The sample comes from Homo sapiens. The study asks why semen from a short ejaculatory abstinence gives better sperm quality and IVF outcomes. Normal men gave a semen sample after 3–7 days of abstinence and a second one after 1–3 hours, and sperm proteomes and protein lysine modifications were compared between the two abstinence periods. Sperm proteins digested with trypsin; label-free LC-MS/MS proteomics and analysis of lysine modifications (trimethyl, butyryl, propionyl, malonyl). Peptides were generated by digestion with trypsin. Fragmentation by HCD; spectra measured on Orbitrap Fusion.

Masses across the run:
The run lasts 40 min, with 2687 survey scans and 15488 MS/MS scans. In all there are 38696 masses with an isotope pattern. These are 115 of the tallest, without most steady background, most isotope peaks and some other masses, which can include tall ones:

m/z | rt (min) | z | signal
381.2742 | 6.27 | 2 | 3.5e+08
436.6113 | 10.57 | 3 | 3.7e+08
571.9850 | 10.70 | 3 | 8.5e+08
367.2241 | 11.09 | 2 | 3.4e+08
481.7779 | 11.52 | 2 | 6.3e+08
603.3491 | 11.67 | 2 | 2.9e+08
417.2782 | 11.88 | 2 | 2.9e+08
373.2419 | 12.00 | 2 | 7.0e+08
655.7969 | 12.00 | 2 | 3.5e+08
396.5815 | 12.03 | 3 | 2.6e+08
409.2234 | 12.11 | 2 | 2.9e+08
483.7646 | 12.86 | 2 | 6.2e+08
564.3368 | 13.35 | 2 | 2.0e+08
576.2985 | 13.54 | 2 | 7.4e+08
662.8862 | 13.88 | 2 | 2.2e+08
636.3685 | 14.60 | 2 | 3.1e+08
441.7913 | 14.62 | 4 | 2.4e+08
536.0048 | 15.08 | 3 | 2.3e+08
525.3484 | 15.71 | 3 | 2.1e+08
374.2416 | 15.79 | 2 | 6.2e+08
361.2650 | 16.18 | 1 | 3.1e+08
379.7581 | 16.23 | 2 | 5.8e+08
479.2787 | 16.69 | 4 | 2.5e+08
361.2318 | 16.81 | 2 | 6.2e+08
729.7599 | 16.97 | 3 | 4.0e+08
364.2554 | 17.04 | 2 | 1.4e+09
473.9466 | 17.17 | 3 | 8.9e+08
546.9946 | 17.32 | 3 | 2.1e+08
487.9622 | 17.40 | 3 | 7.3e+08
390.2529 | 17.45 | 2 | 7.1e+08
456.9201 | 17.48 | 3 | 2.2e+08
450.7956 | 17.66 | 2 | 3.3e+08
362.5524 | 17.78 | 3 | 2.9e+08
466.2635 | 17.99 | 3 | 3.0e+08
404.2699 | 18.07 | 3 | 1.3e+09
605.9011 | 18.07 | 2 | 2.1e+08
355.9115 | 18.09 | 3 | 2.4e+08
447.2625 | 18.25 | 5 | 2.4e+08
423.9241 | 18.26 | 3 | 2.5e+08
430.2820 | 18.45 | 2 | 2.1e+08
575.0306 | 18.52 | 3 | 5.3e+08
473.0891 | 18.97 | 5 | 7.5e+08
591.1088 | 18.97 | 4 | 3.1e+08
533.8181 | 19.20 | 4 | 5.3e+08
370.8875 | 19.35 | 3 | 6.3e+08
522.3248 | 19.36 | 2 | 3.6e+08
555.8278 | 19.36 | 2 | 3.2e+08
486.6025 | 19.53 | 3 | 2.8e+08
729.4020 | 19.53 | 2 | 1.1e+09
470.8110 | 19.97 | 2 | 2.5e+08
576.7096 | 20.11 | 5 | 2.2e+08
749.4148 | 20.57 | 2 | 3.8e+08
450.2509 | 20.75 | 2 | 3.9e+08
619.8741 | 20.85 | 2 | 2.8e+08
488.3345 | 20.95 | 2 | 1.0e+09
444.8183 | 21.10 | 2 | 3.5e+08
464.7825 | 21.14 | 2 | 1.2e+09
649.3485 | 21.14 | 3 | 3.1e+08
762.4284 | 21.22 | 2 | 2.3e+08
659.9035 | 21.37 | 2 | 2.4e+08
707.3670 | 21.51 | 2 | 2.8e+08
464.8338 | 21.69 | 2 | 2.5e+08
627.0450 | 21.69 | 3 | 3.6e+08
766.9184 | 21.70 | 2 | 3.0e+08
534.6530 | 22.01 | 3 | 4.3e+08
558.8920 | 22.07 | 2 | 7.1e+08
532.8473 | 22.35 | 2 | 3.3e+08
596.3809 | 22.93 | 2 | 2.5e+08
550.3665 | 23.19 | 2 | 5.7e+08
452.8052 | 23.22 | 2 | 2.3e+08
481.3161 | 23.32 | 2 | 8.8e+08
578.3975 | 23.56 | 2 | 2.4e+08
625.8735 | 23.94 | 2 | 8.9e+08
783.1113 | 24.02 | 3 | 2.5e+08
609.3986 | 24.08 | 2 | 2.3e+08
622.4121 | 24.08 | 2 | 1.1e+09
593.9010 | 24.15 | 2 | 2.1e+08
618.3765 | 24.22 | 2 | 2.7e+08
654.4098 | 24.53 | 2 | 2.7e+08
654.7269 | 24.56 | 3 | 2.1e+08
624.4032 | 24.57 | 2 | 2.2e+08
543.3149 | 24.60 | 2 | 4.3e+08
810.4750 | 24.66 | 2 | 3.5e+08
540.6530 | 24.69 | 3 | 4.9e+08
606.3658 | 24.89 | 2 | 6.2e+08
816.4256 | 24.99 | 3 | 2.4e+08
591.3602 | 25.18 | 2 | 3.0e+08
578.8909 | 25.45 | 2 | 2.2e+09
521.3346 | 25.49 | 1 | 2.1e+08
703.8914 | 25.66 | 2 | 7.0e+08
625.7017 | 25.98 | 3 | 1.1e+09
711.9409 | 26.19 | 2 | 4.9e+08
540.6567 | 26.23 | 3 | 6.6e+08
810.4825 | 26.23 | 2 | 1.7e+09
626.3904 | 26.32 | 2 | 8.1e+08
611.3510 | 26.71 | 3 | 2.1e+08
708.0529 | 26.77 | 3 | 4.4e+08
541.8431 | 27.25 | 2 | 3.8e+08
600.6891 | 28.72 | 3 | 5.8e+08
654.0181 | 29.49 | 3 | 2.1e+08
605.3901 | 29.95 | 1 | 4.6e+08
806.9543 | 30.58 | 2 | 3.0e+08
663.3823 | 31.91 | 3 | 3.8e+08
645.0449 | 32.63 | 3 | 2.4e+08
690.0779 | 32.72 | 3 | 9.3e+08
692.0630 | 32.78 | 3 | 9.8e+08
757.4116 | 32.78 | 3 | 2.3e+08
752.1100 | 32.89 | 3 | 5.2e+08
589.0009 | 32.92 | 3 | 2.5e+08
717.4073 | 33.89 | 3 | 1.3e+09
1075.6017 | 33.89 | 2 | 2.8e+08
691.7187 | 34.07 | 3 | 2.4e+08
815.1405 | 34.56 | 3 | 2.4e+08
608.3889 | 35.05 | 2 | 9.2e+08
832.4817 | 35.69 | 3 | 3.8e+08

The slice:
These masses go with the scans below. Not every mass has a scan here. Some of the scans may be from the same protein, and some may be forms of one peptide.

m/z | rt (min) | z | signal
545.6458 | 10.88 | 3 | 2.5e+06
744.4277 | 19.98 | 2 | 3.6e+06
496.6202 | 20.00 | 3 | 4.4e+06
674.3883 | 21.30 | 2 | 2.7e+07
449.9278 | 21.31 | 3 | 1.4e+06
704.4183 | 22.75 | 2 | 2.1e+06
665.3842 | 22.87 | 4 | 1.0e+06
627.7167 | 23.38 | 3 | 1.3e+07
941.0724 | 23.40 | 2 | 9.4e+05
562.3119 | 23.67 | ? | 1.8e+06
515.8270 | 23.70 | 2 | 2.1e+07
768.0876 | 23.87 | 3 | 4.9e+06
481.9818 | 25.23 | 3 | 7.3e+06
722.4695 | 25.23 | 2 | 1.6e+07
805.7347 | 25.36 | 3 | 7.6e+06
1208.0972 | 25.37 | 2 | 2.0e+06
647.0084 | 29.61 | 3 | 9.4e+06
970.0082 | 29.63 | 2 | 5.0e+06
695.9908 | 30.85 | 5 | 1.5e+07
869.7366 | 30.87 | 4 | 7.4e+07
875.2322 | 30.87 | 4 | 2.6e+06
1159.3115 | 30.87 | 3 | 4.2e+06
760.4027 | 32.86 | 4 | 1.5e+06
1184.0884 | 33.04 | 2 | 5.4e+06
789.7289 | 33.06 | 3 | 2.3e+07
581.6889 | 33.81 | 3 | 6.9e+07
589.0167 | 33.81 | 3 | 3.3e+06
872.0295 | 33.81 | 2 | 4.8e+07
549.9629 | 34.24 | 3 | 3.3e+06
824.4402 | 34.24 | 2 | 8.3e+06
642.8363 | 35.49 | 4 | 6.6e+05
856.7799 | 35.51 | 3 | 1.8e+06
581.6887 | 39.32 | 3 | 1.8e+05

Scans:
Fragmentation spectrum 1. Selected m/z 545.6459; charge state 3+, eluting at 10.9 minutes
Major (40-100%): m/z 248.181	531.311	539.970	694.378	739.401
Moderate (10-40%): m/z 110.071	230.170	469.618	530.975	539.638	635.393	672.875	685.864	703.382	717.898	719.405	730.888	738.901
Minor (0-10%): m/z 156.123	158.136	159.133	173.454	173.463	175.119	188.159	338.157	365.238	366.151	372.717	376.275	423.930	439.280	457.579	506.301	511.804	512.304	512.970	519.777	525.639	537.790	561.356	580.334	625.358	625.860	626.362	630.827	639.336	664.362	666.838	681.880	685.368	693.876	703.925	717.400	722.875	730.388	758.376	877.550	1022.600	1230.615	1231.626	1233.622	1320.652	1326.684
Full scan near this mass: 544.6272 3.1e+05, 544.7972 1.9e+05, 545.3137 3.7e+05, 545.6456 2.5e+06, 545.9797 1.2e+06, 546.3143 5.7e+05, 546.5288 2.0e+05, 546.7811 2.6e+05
Proposed peptide: unidentified

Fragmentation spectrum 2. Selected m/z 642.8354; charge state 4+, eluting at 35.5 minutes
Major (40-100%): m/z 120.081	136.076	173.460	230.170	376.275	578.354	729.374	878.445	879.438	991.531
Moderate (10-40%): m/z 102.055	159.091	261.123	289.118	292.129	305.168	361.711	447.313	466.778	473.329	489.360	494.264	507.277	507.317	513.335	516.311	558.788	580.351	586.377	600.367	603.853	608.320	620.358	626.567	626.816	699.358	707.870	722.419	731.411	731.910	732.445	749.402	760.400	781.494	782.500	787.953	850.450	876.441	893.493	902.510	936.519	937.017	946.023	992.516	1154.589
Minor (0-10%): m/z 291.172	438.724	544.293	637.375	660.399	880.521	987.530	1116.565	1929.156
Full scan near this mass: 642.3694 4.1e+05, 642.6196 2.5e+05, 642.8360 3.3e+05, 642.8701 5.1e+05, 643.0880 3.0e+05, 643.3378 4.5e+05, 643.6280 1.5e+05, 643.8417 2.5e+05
Proposed peptide: (+229.16)-YNLEELYQAVENLC(+57.02)SHK(+229.16) (very strong)
Fragment assignments: y1 (376.275); y2 (513.335); y3 (600.367); y4 (760.400); y6 (987.530); y6++ (494.264); y7 (1116.565); y7++ (558.788); y8++ (608.320); y10++ (707.870); b2 (507.277); b3 (620.358); b4 (749.402); b5 (878.445); b6 (991.531); b7 (1154.589); y10-NH3++ (699.358); a5 (850.450); imm E (102.055); imm Y (136.076); whole tag (230.170)

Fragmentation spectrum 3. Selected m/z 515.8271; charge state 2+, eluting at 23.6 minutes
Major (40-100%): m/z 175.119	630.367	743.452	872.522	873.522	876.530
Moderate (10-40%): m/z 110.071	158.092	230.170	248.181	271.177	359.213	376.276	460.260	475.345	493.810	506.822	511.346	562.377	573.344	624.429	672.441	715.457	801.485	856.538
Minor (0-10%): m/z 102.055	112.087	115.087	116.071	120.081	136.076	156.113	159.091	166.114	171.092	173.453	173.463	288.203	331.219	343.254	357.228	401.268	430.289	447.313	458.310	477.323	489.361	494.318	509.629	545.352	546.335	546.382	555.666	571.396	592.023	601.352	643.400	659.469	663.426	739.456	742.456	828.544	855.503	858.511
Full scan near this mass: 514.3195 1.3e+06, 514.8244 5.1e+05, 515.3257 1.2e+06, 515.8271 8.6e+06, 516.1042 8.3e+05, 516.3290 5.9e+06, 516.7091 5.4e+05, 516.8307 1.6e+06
Proposed peptide: (+229.16)-ETLGLLR (very strong)
Fragment assignments: y1 (175.119); y2 (288.203); y4 (458.310); y5 (571.396); y6 (672.441); b1 (359.213); b2 (460.260); b3 (573.344); b4 (630.367); b5 (743.452); b6 (856.538); y1-NH3 (158.092); y2-NH3 (271.177); a1 (331.219); a3 (545.352); a5 (715.457); a6 (828.544); precursor-H2O++ (506.822); imm E (102.055); imm R-NH3 (112.087); whole tag (230.170)

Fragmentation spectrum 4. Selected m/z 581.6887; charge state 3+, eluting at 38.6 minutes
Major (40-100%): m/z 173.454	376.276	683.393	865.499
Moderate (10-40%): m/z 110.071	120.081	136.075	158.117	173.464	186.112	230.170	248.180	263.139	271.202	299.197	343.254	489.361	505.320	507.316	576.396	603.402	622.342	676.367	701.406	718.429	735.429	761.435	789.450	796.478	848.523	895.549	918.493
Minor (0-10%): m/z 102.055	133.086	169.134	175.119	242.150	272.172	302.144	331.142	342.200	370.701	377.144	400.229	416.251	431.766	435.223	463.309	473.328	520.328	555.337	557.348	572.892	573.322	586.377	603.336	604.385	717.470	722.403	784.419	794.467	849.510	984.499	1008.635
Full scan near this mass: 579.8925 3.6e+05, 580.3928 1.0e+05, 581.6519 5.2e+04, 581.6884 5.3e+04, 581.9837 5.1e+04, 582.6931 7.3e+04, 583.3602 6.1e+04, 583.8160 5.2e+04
Proposed peptide: (+229.16)-IPDQLVILDMK(+229.16) (very strong)
Fragment assignments: y1 (376.276); y2 (507.316); y3 (622.342); y4 (735.429); y5 (848.523); b1 (343.254); b3 (555.337); b4 (683.393); b5 (796.478); b6 (895.549); b7 (1008.635); y5-NH3++ (416.251); int(ILD) (342.200); whole tag (230.170)

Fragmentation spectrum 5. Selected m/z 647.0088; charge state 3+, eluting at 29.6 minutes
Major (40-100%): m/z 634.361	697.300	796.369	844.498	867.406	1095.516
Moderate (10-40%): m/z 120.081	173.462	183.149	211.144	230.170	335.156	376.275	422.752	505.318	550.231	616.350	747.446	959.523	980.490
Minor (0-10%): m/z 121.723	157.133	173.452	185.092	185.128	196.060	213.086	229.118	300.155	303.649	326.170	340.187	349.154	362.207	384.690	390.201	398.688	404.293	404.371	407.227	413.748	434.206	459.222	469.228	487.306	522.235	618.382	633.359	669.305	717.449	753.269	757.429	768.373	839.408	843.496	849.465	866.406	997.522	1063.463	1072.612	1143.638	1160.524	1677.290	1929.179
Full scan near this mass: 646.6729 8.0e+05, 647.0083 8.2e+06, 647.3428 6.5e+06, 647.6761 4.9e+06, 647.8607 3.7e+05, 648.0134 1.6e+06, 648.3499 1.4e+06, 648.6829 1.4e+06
Proposed peptide: (+229.16)-C(+57.02)C(+57.02)FVALDPIEEK(+229.16) (very strong)
Fragment assignments: y1 (376.275); y2 (505.318); y3 (634.361); y4 (747.446); y5 (844.498); y5++ (422.752); y6 (959.523); y7 (1072.612); y8 (1143.638); b1 (390.201); b2 (550.231); b3 (697.300); b4 (796.369); b5 (867.406); b6 (980.490); b7 (1095.516); y2-H2O (487.306); y3-H2O (616.350); y5-H2O++ (413.748); a1 (362.207); a2 (522.235); a3 (669.305); a4 (768.373); a5 (839.408); int(AL-CO) (157.133); int(PI-CO) (183.149); int(DP-CO) (185.092); int(AL) (185.128); int(PI) (211.144); int(DP) (213.086); int(LD) (229.118); int(ALD) (300.155); int(LDP) (326.170); int(PIE) (340.187); int(PIEE) (469.228); imm F (120.081); whole tag (230.170)

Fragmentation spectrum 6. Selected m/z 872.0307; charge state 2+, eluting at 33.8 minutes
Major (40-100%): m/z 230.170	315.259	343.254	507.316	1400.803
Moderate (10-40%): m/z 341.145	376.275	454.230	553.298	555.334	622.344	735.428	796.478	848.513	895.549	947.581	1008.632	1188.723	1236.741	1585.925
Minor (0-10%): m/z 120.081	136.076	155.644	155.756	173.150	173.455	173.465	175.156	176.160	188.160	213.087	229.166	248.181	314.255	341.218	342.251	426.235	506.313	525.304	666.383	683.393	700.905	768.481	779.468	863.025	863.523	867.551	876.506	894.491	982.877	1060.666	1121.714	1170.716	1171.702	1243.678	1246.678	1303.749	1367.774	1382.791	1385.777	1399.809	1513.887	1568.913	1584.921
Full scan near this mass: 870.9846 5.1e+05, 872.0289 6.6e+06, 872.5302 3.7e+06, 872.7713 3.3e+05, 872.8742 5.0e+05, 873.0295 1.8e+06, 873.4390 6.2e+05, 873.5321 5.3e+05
Same neutral mass as scan 4, at another charge, but 5 min earlier. Shared peaks include that scan's b5, b6, b7, y1, y2, y3, y4 and y5.
Proposed peptide: (+229.16)-IPDQLVILDMK(+229.16) (very strong)
Fragment assignments: y1 (376.275); y2 (507.316); y3 (622.344); y4 (735.428); y5 (848.513); y6 (947.581); y7 (1060.666); y8 (1188.723); y9 (1303.749); y10 (1400.803); y10++ (700.905); b1 (343.254); b3 (555.334); b4 (683.393); b5 (796.478); b6 (895.549); b7 (1008.632); b8 (1121.714); b9 (1236.741); b10 (1367.774); y8-H2O (1170.716); y8-NH3 (1171.702); y10-H2O (1382.791); a1 (315.259); a5 (768.481); a6 (867.551); precursor-H2O++ (863.025); precursor-NH3++ (863.523); int(PD) (213.087); int(PDQ) (341.145); int(QLV) (341.218); int(PDQL) (454.230); int(PDQLV) (553.298); int(PDQLVI) (666.383); whole tag (230.170)

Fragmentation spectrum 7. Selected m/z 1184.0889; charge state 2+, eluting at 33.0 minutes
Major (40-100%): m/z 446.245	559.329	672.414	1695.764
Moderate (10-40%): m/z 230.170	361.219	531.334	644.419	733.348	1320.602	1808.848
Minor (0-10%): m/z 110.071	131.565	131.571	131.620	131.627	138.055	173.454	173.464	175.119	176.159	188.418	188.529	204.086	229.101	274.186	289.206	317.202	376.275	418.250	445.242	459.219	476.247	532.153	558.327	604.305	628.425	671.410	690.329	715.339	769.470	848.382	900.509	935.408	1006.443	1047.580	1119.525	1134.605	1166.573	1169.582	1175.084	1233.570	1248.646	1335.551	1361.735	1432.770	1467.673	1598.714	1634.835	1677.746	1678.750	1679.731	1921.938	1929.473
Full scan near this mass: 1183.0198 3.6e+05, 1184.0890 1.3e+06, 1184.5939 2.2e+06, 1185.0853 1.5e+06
Proposed peptide: (+229.16)-SEIIPMFSNLASDEQDSVR (very strong)
Fragment assignments: y1 (175.119); y2 (274.186); y3 (361.219); y4 (476.247); y5 (604.305); y6 (733.348); y7 (848.382); y8 (935.408); y9 (1006.443); y10 (1119.525); y11 (1233.570); y12 (1320.602); y13 (1467.673); y14 (1598.714); y15 (1695.764); y16 (1808.848); y17 (1921.938); b1 (317.202); b2 (446.245); b3 (559.329); b4 (672.414); b5 (769.470); b6 (900.509); b7 (1047.580); b8 (1134.605); b9 (1248.646); b10 (1361.735); b11 (1432.770); b13 (1634.835); y4-NH3 (459.219); y6-H2O (715.339); y15-H2O (1677.746); y15-NH3 (1678.750); a1 (289.206); a2 (418.250); a3 (531.334); a4 (644.419); precursor-H2O++ (1175.084); int(PM) (229.101); int(PMFSNL) (690.329); whole tag (230.170)

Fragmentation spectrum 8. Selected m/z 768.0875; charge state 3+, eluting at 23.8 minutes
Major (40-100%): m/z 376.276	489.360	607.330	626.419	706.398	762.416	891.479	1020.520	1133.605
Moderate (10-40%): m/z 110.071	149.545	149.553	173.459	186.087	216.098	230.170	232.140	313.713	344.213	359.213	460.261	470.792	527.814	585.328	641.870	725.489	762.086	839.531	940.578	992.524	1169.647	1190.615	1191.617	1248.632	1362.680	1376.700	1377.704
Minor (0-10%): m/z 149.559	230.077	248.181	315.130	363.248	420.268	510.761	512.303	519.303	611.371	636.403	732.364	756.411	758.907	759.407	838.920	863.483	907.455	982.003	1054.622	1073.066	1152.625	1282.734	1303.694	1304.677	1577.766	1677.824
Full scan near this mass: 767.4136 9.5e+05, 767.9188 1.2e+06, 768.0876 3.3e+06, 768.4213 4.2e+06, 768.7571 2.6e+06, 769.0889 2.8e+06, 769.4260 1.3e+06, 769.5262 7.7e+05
Proposed peptide: (+229.16)-ETFVGQELN(+0.98)NTNVHLK(+229.16) (very strong)
Fragment assignments: y1 (376.276); y2 (489.360); y3 (626.419); y3++ (313.713); y4 (725.489); y4++ (363.248); y5 (839.531); y5++ (420.268); y6 (940.578); y6++ (470.792); y7 (1054.622); y7++ (527.814); y8 (1169.647); y8++ (585.328); y9 (1282.734); y9++ (641.870); b1 (359.213); b2 (460.261); b3 (607.330); b4 (706.398); b6 (891.479); b7 (1020.520); b8 (1133.605); b9 (1248.632); b10 (1362.680); b12 (1577.766); b14++ (907.455); y7-NH3++ (519.303); y8-NH3 (1152.625); a6 (863.483); a7 (992.524); precursor-H2O+++ (762.086); precursor-NH3+++ (762.416); int(GQ) (186.087); int(NT) (216.098); int(N(+0.98)N) (230.077); int(GQE) (315.130); imm H (110.071); whole tag (230.170)

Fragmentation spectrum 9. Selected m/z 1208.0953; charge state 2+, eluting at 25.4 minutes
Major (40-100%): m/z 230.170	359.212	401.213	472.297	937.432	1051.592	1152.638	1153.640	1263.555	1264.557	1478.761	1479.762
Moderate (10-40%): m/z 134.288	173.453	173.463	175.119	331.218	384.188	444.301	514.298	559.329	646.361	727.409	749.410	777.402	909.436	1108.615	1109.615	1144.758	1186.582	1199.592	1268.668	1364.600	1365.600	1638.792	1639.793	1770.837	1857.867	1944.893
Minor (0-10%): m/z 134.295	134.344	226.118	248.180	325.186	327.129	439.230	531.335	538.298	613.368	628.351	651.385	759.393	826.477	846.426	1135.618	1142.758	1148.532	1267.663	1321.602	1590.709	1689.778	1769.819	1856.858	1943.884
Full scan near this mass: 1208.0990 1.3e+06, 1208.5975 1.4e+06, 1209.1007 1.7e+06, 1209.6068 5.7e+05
Proposed peptide: (+229.16)-ELSSMC(+57.02)PNDTPQVNVLPER (very strong)
Fragment assignments: y1 (175.119); y3 (401.213); y4 (514.298); y5 (613.368); y6 (727.409); y7 (826.477); y9 (1051.592); y10 (1152.638); y11 (1267.663); y13 (1478.761); y14 (1638.792); y15 (1769.819); y16 (1856.858); y17 (1943.884); b1 (359.212); b2 (472.297); b3 (559.329); b4 (646.361); b5 (777.402); b6 (937.432); b8 (1148.532); b9 (1263.555); b10 (1364.600); y3-NH3 (384.188); y10-NH3 (1135.618); b4-H2O (628.351); b5-H2O (759.393); a1 (331.218); a2 (444.301); a3 (531.335); a5 (749.410); a6 (909.436); precursor-NH3++ (1199.592); int(PQ) (226.118); int(PQV) (325.186); int(PND) (327.129); int(PQVN) (439.230); int(PQVNV) (538.298); int(PQVNVL) (651.385); whole tag (230.170); y10 isotope (1153.640); b9 isotope (1264.557); b10 isotope (1365.600); y13 isotope (1479.762)

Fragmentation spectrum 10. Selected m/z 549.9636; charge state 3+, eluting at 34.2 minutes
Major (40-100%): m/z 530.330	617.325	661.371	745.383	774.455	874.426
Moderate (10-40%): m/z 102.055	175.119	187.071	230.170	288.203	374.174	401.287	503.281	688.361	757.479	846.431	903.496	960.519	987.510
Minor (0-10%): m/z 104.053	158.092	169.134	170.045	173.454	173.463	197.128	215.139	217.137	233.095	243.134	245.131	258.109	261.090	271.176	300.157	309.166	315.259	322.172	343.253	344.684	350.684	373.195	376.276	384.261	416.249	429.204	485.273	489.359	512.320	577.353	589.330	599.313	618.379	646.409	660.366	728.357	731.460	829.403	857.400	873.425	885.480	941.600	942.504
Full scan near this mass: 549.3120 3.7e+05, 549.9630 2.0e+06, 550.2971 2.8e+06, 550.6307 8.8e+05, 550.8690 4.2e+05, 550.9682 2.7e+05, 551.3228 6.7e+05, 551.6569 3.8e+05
Proposed peptide: (+229.16)-WSNAGELMELIR (very strong)
Fragment assignments: y1 (175.119); y2 (288.203); y3 (401.287); y4 (530.330); y5 (661.371); y6 (774.455); y7 (903.496); y8 (960.519); b1 (416.249); b2 (503.281); b3 (617.325); b4 (688.361); b5 (745.383); b6 (874.426); b7 (987.510); y1-NH3 (158.092); y2-NH3 (271.176); y3-NH3 (384.261); y4-H2O (512.320); y7-H2O (885.480); y8-H2O (942.504); b2-H2O (485.273); b3-H2O (599.313); b5-NH3 (728.357); b6-NH3 (857.400); a3 (589.330); a4 (660.366); a6 (846.431); int(GE) (187.071); int(EL-CO) (215.139); int(LM-CO) (217.137); int(ME-CO) (233.095); int(EL) (243.134); int(LM) (245.131); int(AGE) (258.109); int(ME) (261.090); int(GEL) (300.157); int(ELM) (374.174); imm E (102.055); imm M (104.053); whole tag (230.170)

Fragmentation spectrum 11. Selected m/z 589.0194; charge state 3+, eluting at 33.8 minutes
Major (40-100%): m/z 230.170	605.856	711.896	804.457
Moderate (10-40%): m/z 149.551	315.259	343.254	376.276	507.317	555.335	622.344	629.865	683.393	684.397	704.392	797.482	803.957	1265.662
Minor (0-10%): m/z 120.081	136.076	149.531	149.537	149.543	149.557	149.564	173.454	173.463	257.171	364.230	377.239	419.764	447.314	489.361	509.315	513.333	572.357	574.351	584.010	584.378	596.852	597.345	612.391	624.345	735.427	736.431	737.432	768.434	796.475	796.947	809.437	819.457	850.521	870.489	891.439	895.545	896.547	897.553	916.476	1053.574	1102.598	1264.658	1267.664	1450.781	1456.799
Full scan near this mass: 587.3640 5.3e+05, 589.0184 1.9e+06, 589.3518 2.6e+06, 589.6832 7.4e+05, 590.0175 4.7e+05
Proposed peptide: no peptide assigned

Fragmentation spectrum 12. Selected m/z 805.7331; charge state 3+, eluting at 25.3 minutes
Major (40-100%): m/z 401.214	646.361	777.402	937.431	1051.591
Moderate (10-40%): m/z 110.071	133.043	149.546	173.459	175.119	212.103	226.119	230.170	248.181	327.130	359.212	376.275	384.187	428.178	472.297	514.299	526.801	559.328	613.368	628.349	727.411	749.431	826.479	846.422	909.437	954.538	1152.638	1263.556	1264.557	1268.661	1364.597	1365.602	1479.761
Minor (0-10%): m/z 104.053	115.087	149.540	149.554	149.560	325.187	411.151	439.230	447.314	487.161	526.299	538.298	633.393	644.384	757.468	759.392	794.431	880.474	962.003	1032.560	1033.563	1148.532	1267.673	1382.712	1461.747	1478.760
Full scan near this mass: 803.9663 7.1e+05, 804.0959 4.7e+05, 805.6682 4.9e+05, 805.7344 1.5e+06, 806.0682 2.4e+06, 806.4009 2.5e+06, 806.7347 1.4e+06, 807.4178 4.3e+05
The same neutral mass as scan 9, at another charge and at about the same time. Recurring here: that scan's y4, y5, y6, y7, y9, y10, y11 and y13.
Proposed peptide: (+229.16)-ELSSMC(+57.02)PNDTPQVNVLPER (very strong)
Fragment assignments: y1 (175.119); y3 (401.214); y4 (514.299); y5 (613.368); y6 (727.411); y7 (826.479); y8 (954.538); y9 (1051.591); y9++ (526.299); y10 (1152.638); y11 (1267.673); y13 (1478.760); b1 (359.212); b2 (472.297); b3 (559.328); b4 (646.361); b5 (777.402); b6 (937.431); b8 (1148.532); b9 (1263.556); b10 (1364.597); y3-NH3 (384.187); y13-NH3 (1461.747); b4-H2O (628.349); b5-H2O (759.392); a6 (909.437); int(PN) (212.103); int(PQ) (226.119); int(PQV) (325.187); int(PND) (327.130); int(PNDT) (428.178); int(PQVN) (439.230); int(C(+57.02)PND) (487.161); int(PQVNV) (538.298); imm M (104.053); imm C(cam) (133.043); whole tag (230.170); y9++ isotope (526.801); b9 isotope (1264.557); b10 isotope (1365.602); y13 isotope (1479.761)

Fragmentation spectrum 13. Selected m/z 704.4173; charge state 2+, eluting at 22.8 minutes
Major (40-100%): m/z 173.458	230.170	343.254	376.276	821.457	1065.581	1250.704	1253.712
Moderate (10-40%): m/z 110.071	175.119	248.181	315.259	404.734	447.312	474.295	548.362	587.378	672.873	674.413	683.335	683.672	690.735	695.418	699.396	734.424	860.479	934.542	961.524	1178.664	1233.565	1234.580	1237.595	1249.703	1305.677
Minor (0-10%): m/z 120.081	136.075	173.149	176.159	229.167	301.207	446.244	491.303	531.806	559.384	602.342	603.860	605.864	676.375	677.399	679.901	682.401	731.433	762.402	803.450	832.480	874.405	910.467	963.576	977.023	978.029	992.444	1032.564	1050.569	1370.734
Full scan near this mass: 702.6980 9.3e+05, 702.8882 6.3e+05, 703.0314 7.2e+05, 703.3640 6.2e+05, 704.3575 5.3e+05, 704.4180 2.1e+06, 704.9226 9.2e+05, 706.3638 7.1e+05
Proposed peptide: (+229.16)-IMLSGETAK(+229.16) (very strong)
Fragment assignments: y1 (376.276); y2 (447.312); y3 (548.362); y4 (677.399); y5 (734.424); y6 (821.457); y7 (934.542); y8 (1065.581); b1 (343.254); b2 (474.295); b3 (587.378); b4 (674.413); b5 (731.433); b6 (860.479); b7 (961.524); b8 (1032.564); y6-H2O (803.450); a1 (315.259); a3 (559.384); a6 (832.480); precursor-H2O++ (695.418); whole tag (230.170)

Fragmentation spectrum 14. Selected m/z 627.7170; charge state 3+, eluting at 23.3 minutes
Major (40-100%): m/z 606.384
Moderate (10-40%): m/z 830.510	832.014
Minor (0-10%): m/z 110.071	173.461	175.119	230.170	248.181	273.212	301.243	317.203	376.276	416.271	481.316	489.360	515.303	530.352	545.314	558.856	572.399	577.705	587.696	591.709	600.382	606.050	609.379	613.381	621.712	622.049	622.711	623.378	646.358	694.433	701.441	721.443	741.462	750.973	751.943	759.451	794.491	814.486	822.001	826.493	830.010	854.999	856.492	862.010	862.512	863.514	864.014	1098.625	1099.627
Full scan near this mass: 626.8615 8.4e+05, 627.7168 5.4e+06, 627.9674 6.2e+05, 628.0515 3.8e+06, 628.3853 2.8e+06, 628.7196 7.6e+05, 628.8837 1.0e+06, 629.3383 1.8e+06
Proposed peptide: (+229.16)-SVETLK(+229.16)EM(+15.99)IK(+229.16) (strong)
Fragment assignments: y1 (376.276); y2 (489.360); b1 (317.203); b2 (416.271); b3 (545.314); b4 (646.358); b5 (759.451); b6++ (558.856); b7++ (623.378); y3-CH4SO (572.399); y4-CH4SO (701.441); precursor-CH4SO+++ (606.384); precursor-H2O+++ (621.712); whole tag (230.170); precursor-H2O+++ isotope (622.049)

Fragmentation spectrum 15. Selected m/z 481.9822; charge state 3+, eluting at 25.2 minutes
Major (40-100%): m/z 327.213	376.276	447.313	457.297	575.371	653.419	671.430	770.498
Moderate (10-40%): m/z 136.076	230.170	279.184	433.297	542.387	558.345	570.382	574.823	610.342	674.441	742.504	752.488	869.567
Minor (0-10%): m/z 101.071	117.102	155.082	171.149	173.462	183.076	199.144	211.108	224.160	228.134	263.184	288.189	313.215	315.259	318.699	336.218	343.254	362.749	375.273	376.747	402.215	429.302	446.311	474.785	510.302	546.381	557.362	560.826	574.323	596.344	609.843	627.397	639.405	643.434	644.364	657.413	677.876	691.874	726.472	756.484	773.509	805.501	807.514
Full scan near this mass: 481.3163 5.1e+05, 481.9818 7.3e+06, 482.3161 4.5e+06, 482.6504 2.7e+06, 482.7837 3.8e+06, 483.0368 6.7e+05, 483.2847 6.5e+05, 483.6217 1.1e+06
Proposed peptide: (+229.16)-LNITVVQAK(+229.16) (very strong)
Fragment assignments: y1 (376.276); y2 (447.313); y2++ (224.160); y3 (575.371); y3++ (288.189); y4 (674.441); y5 (773.509); b1 (343.254); b2 (457.297); b3 (570.382); b4 (671.430); b5 (770.498); b6 (869.567); y3-H2O (557.362); y3-NH3 (558.345); y4-NH3 (657.413); y5-NH3 (756.484); b4-H2O (653.419); b5-H2O (752.488); a1 (315.259); a2 (429.302); a3 (542.387); a4 (643.434); a5 (742.504); int(VV-CO) (171.149); int(VV) (199.144); int(NI) (228.134); imm Q (101.071); whole tag (230.170)

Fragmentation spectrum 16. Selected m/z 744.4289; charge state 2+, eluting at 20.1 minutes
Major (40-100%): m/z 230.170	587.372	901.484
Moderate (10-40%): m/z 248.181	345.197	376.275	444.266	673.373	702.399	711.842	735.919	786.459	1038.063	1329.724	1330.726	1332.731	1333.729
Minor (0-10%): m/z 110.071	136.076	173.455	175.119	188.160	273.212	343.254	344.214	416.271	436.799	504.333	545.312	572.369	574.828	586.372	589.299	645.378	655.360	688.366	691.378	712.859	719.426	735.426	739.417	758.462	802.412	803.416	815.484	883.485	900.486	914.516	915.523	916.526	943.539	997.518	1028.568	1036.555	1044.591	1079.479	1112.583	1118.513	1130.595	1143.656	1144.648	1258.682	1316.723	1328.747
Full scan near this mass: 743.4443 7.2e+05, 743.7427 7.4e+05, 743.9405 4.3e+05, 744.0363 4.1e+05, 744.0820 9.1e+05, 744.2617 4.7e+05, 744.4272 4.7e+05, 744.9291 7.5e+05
Proposed peptide: (+229.16)-DVTQLDPNK(+229.16) (very strong)
Fragment assignments: y1 (376.275); y3 (587.372); y4 (702.399); y5 (815.484); y6 (943.539); y7 (1044.591); y8 (1143.656); b1 (345.197); b2 (444.266); b3 (545.312); b4 (673.373); b5 (786.459); b6 (901.484); b8 (1112.583); b4-H2O (655.360); a2 (416.271); a4 (645.378); a5 (758.462); precursor-H2O++ (735.426); precursor-NH3++ (735.919); whole tag (230.170)
Apparently also in the isolation window: (+229.16)-NMNVNSGDGIDYSQQK(+229.16), 3+, precursor 743.37. Ions: y2 (504.333); b3 (589.299); b4 (688.366); y4 (719.426); b5 (802.412); y6 (997.518); b9 (1118.513)

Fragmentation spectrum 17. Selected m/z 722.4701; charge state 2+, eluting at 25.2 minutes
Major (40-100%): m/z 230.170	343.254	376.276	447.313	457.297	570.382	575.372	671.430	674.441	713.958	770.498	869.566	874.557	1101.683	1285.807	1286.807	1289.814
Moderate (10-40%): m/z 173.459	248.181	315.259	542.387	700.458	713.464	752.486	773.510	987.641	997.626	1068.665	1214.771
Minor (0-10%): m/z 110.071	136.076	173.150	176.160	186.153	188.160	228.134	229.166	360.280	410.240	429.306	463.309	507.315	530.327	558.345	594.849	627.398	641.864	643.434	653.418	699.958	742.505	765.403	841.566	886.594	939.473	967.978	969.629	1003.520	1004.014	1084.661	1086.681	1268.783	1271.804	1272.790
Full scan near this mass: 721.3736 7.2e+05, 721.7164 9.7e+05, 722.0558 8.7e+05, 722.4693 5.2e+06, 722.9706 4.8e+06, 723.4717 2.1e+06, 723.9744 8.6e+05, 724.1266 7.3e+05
The same neutral mass as scan 15, in a different charge state and at about the same time. Shared peaks include that scan's b4, b5, b6, y1, y2, y3, y4 and y5.
Proposed peptide: (+229.16)-LNITVVQAK(+229.16) (very strong)
Fragment assignments: y1 (376.276); y2 (447.313); y3 (575.372); y4 (674.441); y5 (773.510); y6 (874.557); y7 (987.641); y8 (1101.683); b1 (343.254); b2 (457.297); b3 (570.382); b4 (671.430); b5 (770.498); b6 (869.566); b7 (997.626); b8 (1068.665); y3-NH3 (558.345); y7-H2O (969.629); y8-NH3 (1084.661); b4-H2O (653.418); b5-H2O (752.486); a1 (315.259); a2 (429.306); a3 (542.387); a4 (643.434); a5 (742.505); precursor-H2O++ (713.464); precursor-NH3++ (713.958); int(NI) (228.134); whole tag (230.170)

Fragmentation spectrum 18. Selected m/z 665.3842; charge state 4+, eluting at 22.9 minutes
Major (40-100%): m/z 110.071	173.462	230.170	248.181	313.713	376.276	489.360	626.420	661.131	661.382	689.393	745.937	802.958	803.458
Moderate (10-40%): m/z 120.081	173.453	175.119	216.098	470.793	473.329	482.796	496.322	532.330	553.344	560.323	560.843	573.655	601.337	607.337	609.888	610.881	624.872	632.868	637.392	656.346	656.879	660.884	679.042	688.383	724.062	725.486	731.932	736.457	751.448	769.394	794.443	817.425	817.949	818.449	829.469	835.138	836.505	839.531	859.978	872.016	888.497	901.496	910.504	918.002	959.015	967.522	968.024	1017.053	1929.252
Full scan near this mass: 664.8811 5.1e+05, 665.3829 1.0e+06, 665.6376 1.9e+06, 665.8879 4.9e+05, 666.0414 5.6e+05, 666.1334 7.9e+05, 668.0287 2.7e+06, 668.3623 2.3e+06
Against scan 8, this peptide measures about 356.27 Da heavier. Recurring here: that scan's y1, y2, y3, y3++, y4, y5 and y6++.
Proposed peptide: (+229.16)-K(+229.16)ETFVGQELNNTNVHLK(+229.16) (very strong)
Fragment assignments: y1 (376.276); y2 (489.360); y3 (626.420); y3++ (313.713); y4 (725.486); y5 (839.531); y6++ (470.793); b4++ (482.796); b5++ (532.330); b6++ (560.843); b7++ (624.872); b8++ (689.393); b9++ (745.937); b10++ (802.958); b11++ (859.978); b12++ (910.504); b13++ (967.522); b14++ (1017.053); b15+++ (724.062); y9-NH3++ (632.868); b10-NH3++ (794.443); b12-H2O++ (901.496); b13-NH3++ (959.015); precursor-H2O++++ (660.884); precursor-NH3++++ (661.131); int(NT) (216.098); imm H (110.071); imm F (120.081); whole tag (230.170); precursor-NH3++++ isotope (661.382); b10++ isotope (803.458); b13++ isotope (968.024)

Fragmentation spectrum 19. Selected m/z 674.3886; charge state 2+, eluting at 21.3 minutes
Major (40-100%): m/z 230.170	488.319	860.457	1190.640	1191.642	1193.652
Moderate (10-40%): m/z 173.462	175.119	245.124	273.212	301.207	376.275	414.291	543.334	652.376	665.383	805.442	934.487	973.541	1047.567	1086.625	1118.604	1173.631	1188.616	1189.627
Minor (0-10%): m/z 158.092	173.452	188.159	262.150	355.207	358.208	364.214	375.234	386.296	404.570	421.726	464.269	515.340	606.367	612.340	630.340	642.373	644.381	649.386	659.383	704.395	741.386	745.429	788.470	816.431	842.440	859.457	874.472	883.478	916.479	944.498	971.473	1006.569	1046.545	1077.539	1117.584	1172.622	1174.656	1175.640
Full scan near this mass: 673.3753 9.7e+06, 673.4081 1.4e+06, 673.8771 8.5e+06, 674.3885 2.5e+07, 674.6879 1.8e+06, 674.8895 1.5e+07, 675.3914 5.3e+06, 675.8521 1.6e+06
Proposed peptide: (+229.16)-AIETTDIISR (very strong)
Fragment assignments: y1 (175.119); y2 (262.150); y3 (375.234); y4 (488.319); y6 (704.395); y7 (805.442); y8 (934.487); y9 (1047.567); b1 (301.207); b2 (414.291); b3 (543.334); b4 (644.381); b5 (745.429); b6 (860.457); b7 (973.541); b8 (1086.625); y1-NH3 (158.092); y2-NH3 (245.124); y3-NH3 (358.208); y8-H2O (916.479); b6-H2O (842.440); a1 (273.212); a2 (386.296); a3 (515.340); precursor-H2O++ (665.383); whole tag (230.170)

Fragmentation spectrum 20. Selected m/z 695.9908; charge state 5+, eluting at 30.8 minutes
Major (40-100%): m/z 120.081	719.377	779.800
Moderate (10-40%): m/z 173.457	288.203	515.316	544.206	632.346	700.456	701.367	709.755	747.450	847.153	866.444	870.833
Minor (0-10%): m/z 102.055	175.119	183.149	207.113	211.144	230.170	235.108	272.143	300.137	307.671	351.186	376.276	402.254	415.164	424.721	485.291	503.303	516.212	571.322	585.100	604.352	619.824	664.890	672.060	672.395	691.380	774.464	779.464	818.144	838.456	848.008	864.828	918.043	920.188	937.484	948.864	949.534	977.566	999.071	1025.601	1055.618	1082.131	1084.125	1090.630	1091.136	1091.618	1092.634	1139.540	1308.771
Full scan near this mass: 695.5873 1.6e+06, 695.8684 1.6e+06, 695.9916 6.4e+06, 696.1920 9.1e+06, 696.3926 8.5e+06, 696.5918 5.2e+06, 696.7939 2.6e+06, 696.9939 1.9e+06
Proposed peptide: (+229.16)-TATESFASDPILYRPVAVALDTK(+229.16)GPEIR (very strong)
Fragment assignments: y1 (175.119); y2 (288.203); y5 (571.322); y7++ (515.316); y10++ (664.890); y14++ (848.008); y16+++ (672.060); y17+++ (709.755); y18+++ (747.450); y19+++ (779.800); y20+++ (818.144); y21+++ (847.153); y22+++ (870.833); y24+++ (948.864); b2 (402.254); b3 (503.303); b4 (632.346); b5 (719.377); b6 (866.444); b7 (937.484); b9 (1139.540); y16-NH3++ (999.071); y17-NH3++ (1055.618); b3-H2O (485.291); b5-H2O (701.367); a4 (604.352); a5 (691.380); a6 (838.456); int(PI-CO) (183.149); int(SF-CO) (207.113); int(PI) (211.144); int(SF) (235.108); imm E (102.055); imm F (120.081); whole tag (230.170); y16+++ isotope (672.395)

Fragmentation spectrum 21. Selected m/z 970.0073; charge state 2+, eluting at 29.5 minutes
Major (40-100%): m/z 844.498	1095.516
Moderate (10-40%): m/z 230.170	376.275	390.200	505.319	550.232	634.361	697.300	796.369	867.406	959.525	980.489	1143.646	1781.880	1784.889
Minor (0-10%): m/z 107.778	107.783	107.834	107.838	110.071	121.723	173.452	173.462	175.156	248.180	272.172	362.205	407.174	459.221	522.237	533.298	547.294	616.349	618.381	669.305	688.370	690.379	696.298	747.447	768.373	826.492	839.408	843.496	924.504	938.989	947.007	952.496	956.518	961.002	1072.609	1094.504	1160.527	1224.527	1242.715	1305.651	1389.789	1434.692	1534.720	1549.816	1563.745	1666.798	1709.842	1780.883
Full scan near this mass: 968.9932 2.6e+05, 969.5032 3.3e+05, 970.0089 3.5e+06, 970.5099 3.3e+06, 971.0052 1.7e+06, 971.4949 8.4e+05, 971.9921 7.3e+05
Same neutral mass as scan 5, at another charge and at about the same time. Recurring here: scan 5's y1, y2, y3, y4, y5, y6, y7 and y8.
Proposed peptide: (+229.16)-C(+57.02)C(+57.02)FVALDPIEEK(+229.16) (very strong)
Fragment assignments: y1 (376.275); y2 (505.319); y3 (634.361); y4 (747.447); y5 (844.498); y6 (959.525); y7 (1072.609); y8 (1143.646); y9 (1242.715); y10 (1389.789); y11 (1549.816); b1 (390.200); b2 (550.232); b3 (697.300); b4 (796.369); b5 (867.406); b6 (980.489); b7 (1095.516); b9 (1305.651); b10 (1434.692); b11 (1563.745); y3-H2O (616.349); y5-H2O (826.492); a1 (362.205); a2 (522.237); a3 (669.305); a4 (768.373); a5 (839.408); a6 (952.496); precursor-H2O++ (961.002); int(C(+57.02)FV) (407.174); whole tag (230.170)

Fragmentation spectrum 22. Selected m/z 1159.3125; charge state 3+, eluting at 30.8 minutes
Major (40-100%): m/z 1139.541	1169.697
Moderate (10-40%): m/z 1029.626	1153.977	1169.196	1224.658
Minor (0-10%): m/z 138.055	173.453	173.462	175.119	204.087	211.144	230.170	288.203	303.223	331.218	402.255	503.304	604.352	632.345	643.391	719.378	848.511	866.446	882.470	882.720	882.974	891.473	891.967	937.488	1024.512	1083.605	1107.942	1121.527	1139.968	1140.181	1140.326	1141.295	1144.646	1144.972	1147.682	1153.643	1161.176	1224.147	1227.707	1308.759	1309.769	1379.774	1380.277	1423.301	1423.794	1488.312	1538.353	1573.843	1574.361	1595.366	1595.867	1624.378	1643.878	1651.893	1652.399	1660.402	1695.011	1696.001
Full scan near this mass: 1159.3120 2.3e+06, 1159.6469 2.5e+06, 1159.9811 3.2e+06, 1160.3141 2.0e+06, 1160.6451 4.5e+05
Same neutral mass as scan 20, at another charge and at about the same time. Shared peaks include that scan's b3, b4, b5, b6, b7, b9, y1 and y2.
Proposed peptide: (+229.16)-TATESFASDPILYRPVAVALDTK(+229.16)GPEIR (very strong)
Fragment assignments: y1 (175.119); y2 (288.203); y7 (1029.626); y8 (1144.646); y14 (1695.011); y19++ (1169.196); b1 (331.218); b2 (402.255); b3 (503.304); b4 (632.345); b5 (719.378); b6 (866.446); b7 (937.488); b8 (1024.512); b9 (1139.541); b14++ (891.473); b21++ (1224.147); b9-H2O (1121.527); b14-H2O++ (882.470); a1 (303.223); a4 (604.352); precursor-NH3+++ (1153.643); int(PILYR) (643.391); whole tag (230.170); b14-H2O++ isotope (882.974); b14++ isotope (891.967); precursor-NH3+++ isotope (1153.977); y14 isotope (1696.001)

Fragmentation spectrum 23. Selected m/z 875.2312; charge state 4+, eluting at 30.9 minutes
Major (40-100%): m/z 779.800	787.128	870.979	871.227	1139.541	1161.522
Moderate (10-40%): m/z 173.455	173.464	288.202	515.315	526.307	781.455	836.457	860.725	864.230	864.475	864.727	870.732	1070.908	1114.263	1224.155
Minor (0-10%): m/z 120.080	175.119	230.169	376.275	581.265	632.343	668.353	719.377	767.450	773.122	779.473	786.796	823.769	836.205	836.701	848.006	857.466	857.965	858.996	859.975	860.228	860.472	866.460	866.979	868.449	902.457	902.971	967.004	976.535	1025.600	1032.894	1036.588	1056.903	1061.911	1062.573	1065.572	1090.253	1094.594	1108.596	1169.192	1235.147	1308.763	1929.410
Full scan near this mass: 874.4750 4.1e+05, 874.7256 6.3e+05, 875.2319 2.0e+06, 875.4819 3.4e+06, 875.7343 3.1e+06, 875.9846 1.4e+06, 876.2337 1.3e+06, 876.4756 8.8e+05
Proposed peptide: (+229.16)-TATESFASDPILYRPVAVALDTK(+229.16)GPEIR with a sodium ion in place of a proton (+21.982 Da); the site is not settled (weak)
Fragment assignments: y1 (175.119); y2 (288.202); y7++ (515.315); y14++ (848.006); y19++ (1169.192); y19+++ (779.800); y26+++ (1032.894); b4 (632.343); b5 (719.377); b9 (1161.522); b14++ (902.457); b21++ (1235.147); b23+++ (976.535); b26+++ (1070.908); b27+++ (1108.596); precursor-H2O++++ (870.732); precursor-NH3++++ (870.979); imm F (120.080); whole tag (230.169); precursor-NH3++++ isotope (871.227)

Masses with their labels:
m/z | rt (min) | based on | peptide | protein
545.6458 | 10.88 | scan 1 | unlabelled | -
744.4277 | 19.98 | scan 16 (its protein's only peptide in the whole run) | (+229.16)-DVTQLDPNK(+229.16) | FAF1 (rests on one peptide)
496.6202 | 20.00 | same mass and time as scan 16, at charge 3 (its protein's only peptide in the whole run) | (+229.16)-DVTQLDPNK(+229.16) | FAF1 (rests on one peptide)
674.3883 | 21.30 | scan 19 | (+229.16)-AIETTDIISR | PGAM5
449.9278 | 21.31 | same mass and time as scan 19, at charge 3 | (+229.16)-AIETTDIISR | PGAM5
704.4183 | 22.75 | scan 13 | (+229.16)-IMLSGETAK(+229.16) | PKM (or a close relative)
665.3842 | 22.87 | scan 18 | (+229.16)-K(+229.16)ETFVGQELNNTNVHLK(+229.16) | ACTL7A
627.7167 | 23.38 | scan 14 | (+229.16)-SVETLK(+229.16)EM(+15.99)IK(+229.16) | PKM
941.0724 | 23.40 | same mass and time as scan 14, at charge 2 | (+229.16)-SVETLK(+229.16)EM(+15.99)IK(+229.16) | PKM
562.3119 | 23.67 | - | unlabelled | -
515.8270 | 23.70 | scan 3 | (+229.16)-ETLGLLR | EIF2B2
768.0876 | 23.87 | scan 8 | (+229.16)-ETFVGQELN(+0.98)NTNVHLK(+229.16) | ACTL7A
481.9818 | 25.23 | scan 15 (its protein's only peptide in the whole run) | (+229.16)-LNITVVQAK(+229.16) | TOLLIP (rests on one peptide)
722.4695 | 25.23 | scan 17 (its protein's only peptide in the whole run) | (+229.16)-LNITVVQAK(+229.16) | TOLLIP (rests on one peptide)
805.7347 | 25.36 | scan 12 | (+229.16)-ELSSMC(+57.02)PNDTPQVNVLPER | ACTL7A
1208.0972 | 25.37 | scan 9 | (+229.16)-ELSSMC(+57.02)PNDTPQVNVLPER | ACTL7A
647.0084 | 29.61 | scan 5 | (+229.16)-C(+57.02)C(+57.02)FVALDPIEEK(+229.16) | ACTL7A
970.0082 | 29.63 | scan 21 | (+229.16)-C(+57.02)C(+57.02)FVALDPIEEK(+229.16) | ACTL7A
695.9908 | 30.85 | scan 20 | (+229.16)-TATESFASDPILYRPVAVALDTK(+229.16)GPEIR | PKM
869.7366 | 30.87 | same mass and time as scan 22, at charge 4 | (+229.16)-TATESFASDPILYRPVAVALDTK(+229.16)GPEIR | PKM
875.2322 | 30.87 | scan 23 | (+229.16)-TATESFASDPILYRPVAVALDTK(+229.16)GPEIR plus a sodium ion in place of a proton (+21.982 Da), site not determined (only a guess) | PKM, if the peptide is right
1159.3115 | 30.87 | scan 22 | (+229.16)-TATESFASDPILYRPVAVALDTK(+229.16)GPEIR | PKM
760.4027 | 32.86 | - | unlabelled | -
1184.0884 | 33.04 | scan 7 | (+229.16)-SEIIPMFSNLASDEQDSVR | PPP2R1A
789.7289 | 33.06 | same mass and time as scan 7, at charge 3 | (+229.16)-SEIIPMFSNLASDEQDSVR | PPP2R1A
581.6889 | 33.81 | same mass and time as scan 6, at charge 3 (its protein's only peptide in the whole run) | (+229.16)-IPDQLVILDMK(+229.16) | TMED10 (rests on one peptide)
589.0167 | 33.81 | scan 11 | unlabelled | -
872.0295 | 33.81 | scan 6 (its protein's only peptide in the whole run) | (+229.16)-IPDQLVILDMK(+229.16) | TMED10 (rests on one peptide)
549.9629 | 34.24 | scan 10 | (+229.16)-WSNAGELMELIR | EIF2B2
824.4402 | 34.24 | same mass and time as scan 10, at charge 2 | (+229.16)-WSNAGELMELIR | EIF2B2
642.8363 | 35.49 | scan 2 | (+229.16)-YNLEELYQAVENLC(+57.02)SHK(+229.16) | CUL4A
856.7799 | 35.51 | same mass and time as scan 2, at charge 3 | (+229.16)-YNLEELYQAVENLC(+57.02)SHK(+229.16) | CUL4A
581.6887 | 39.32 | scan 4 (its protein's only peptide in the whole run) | (+229.16)-IPDQLVILDMK(+229.16) | TMED10 (rests on one peptide)

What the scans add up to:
- Scans 3 and 10: 2 peptides of Translation initiation factor eIF2B subunit beta (EIF2B2, P49770). These scans cover residues 37-43 and 51-62 of its 351 residues.
- Scans 5, 8, 9, 12, 18 and 21: 4 peptides of Actin-like protein 7A (ACTL7A, Q9Y615). These scans cover residues 114-130, 279-290 and 377-395 of its 435 residues.
- Scans 13, 14, 20 and 22: 3 peptides of Pyruvate kinase PKM (PKM, P14618). These scans cover residues 57-66, 93-120 and 359-367 of its 531 residues. 1 of the peptides could also come from a close relative. Scan 23 may belong here too.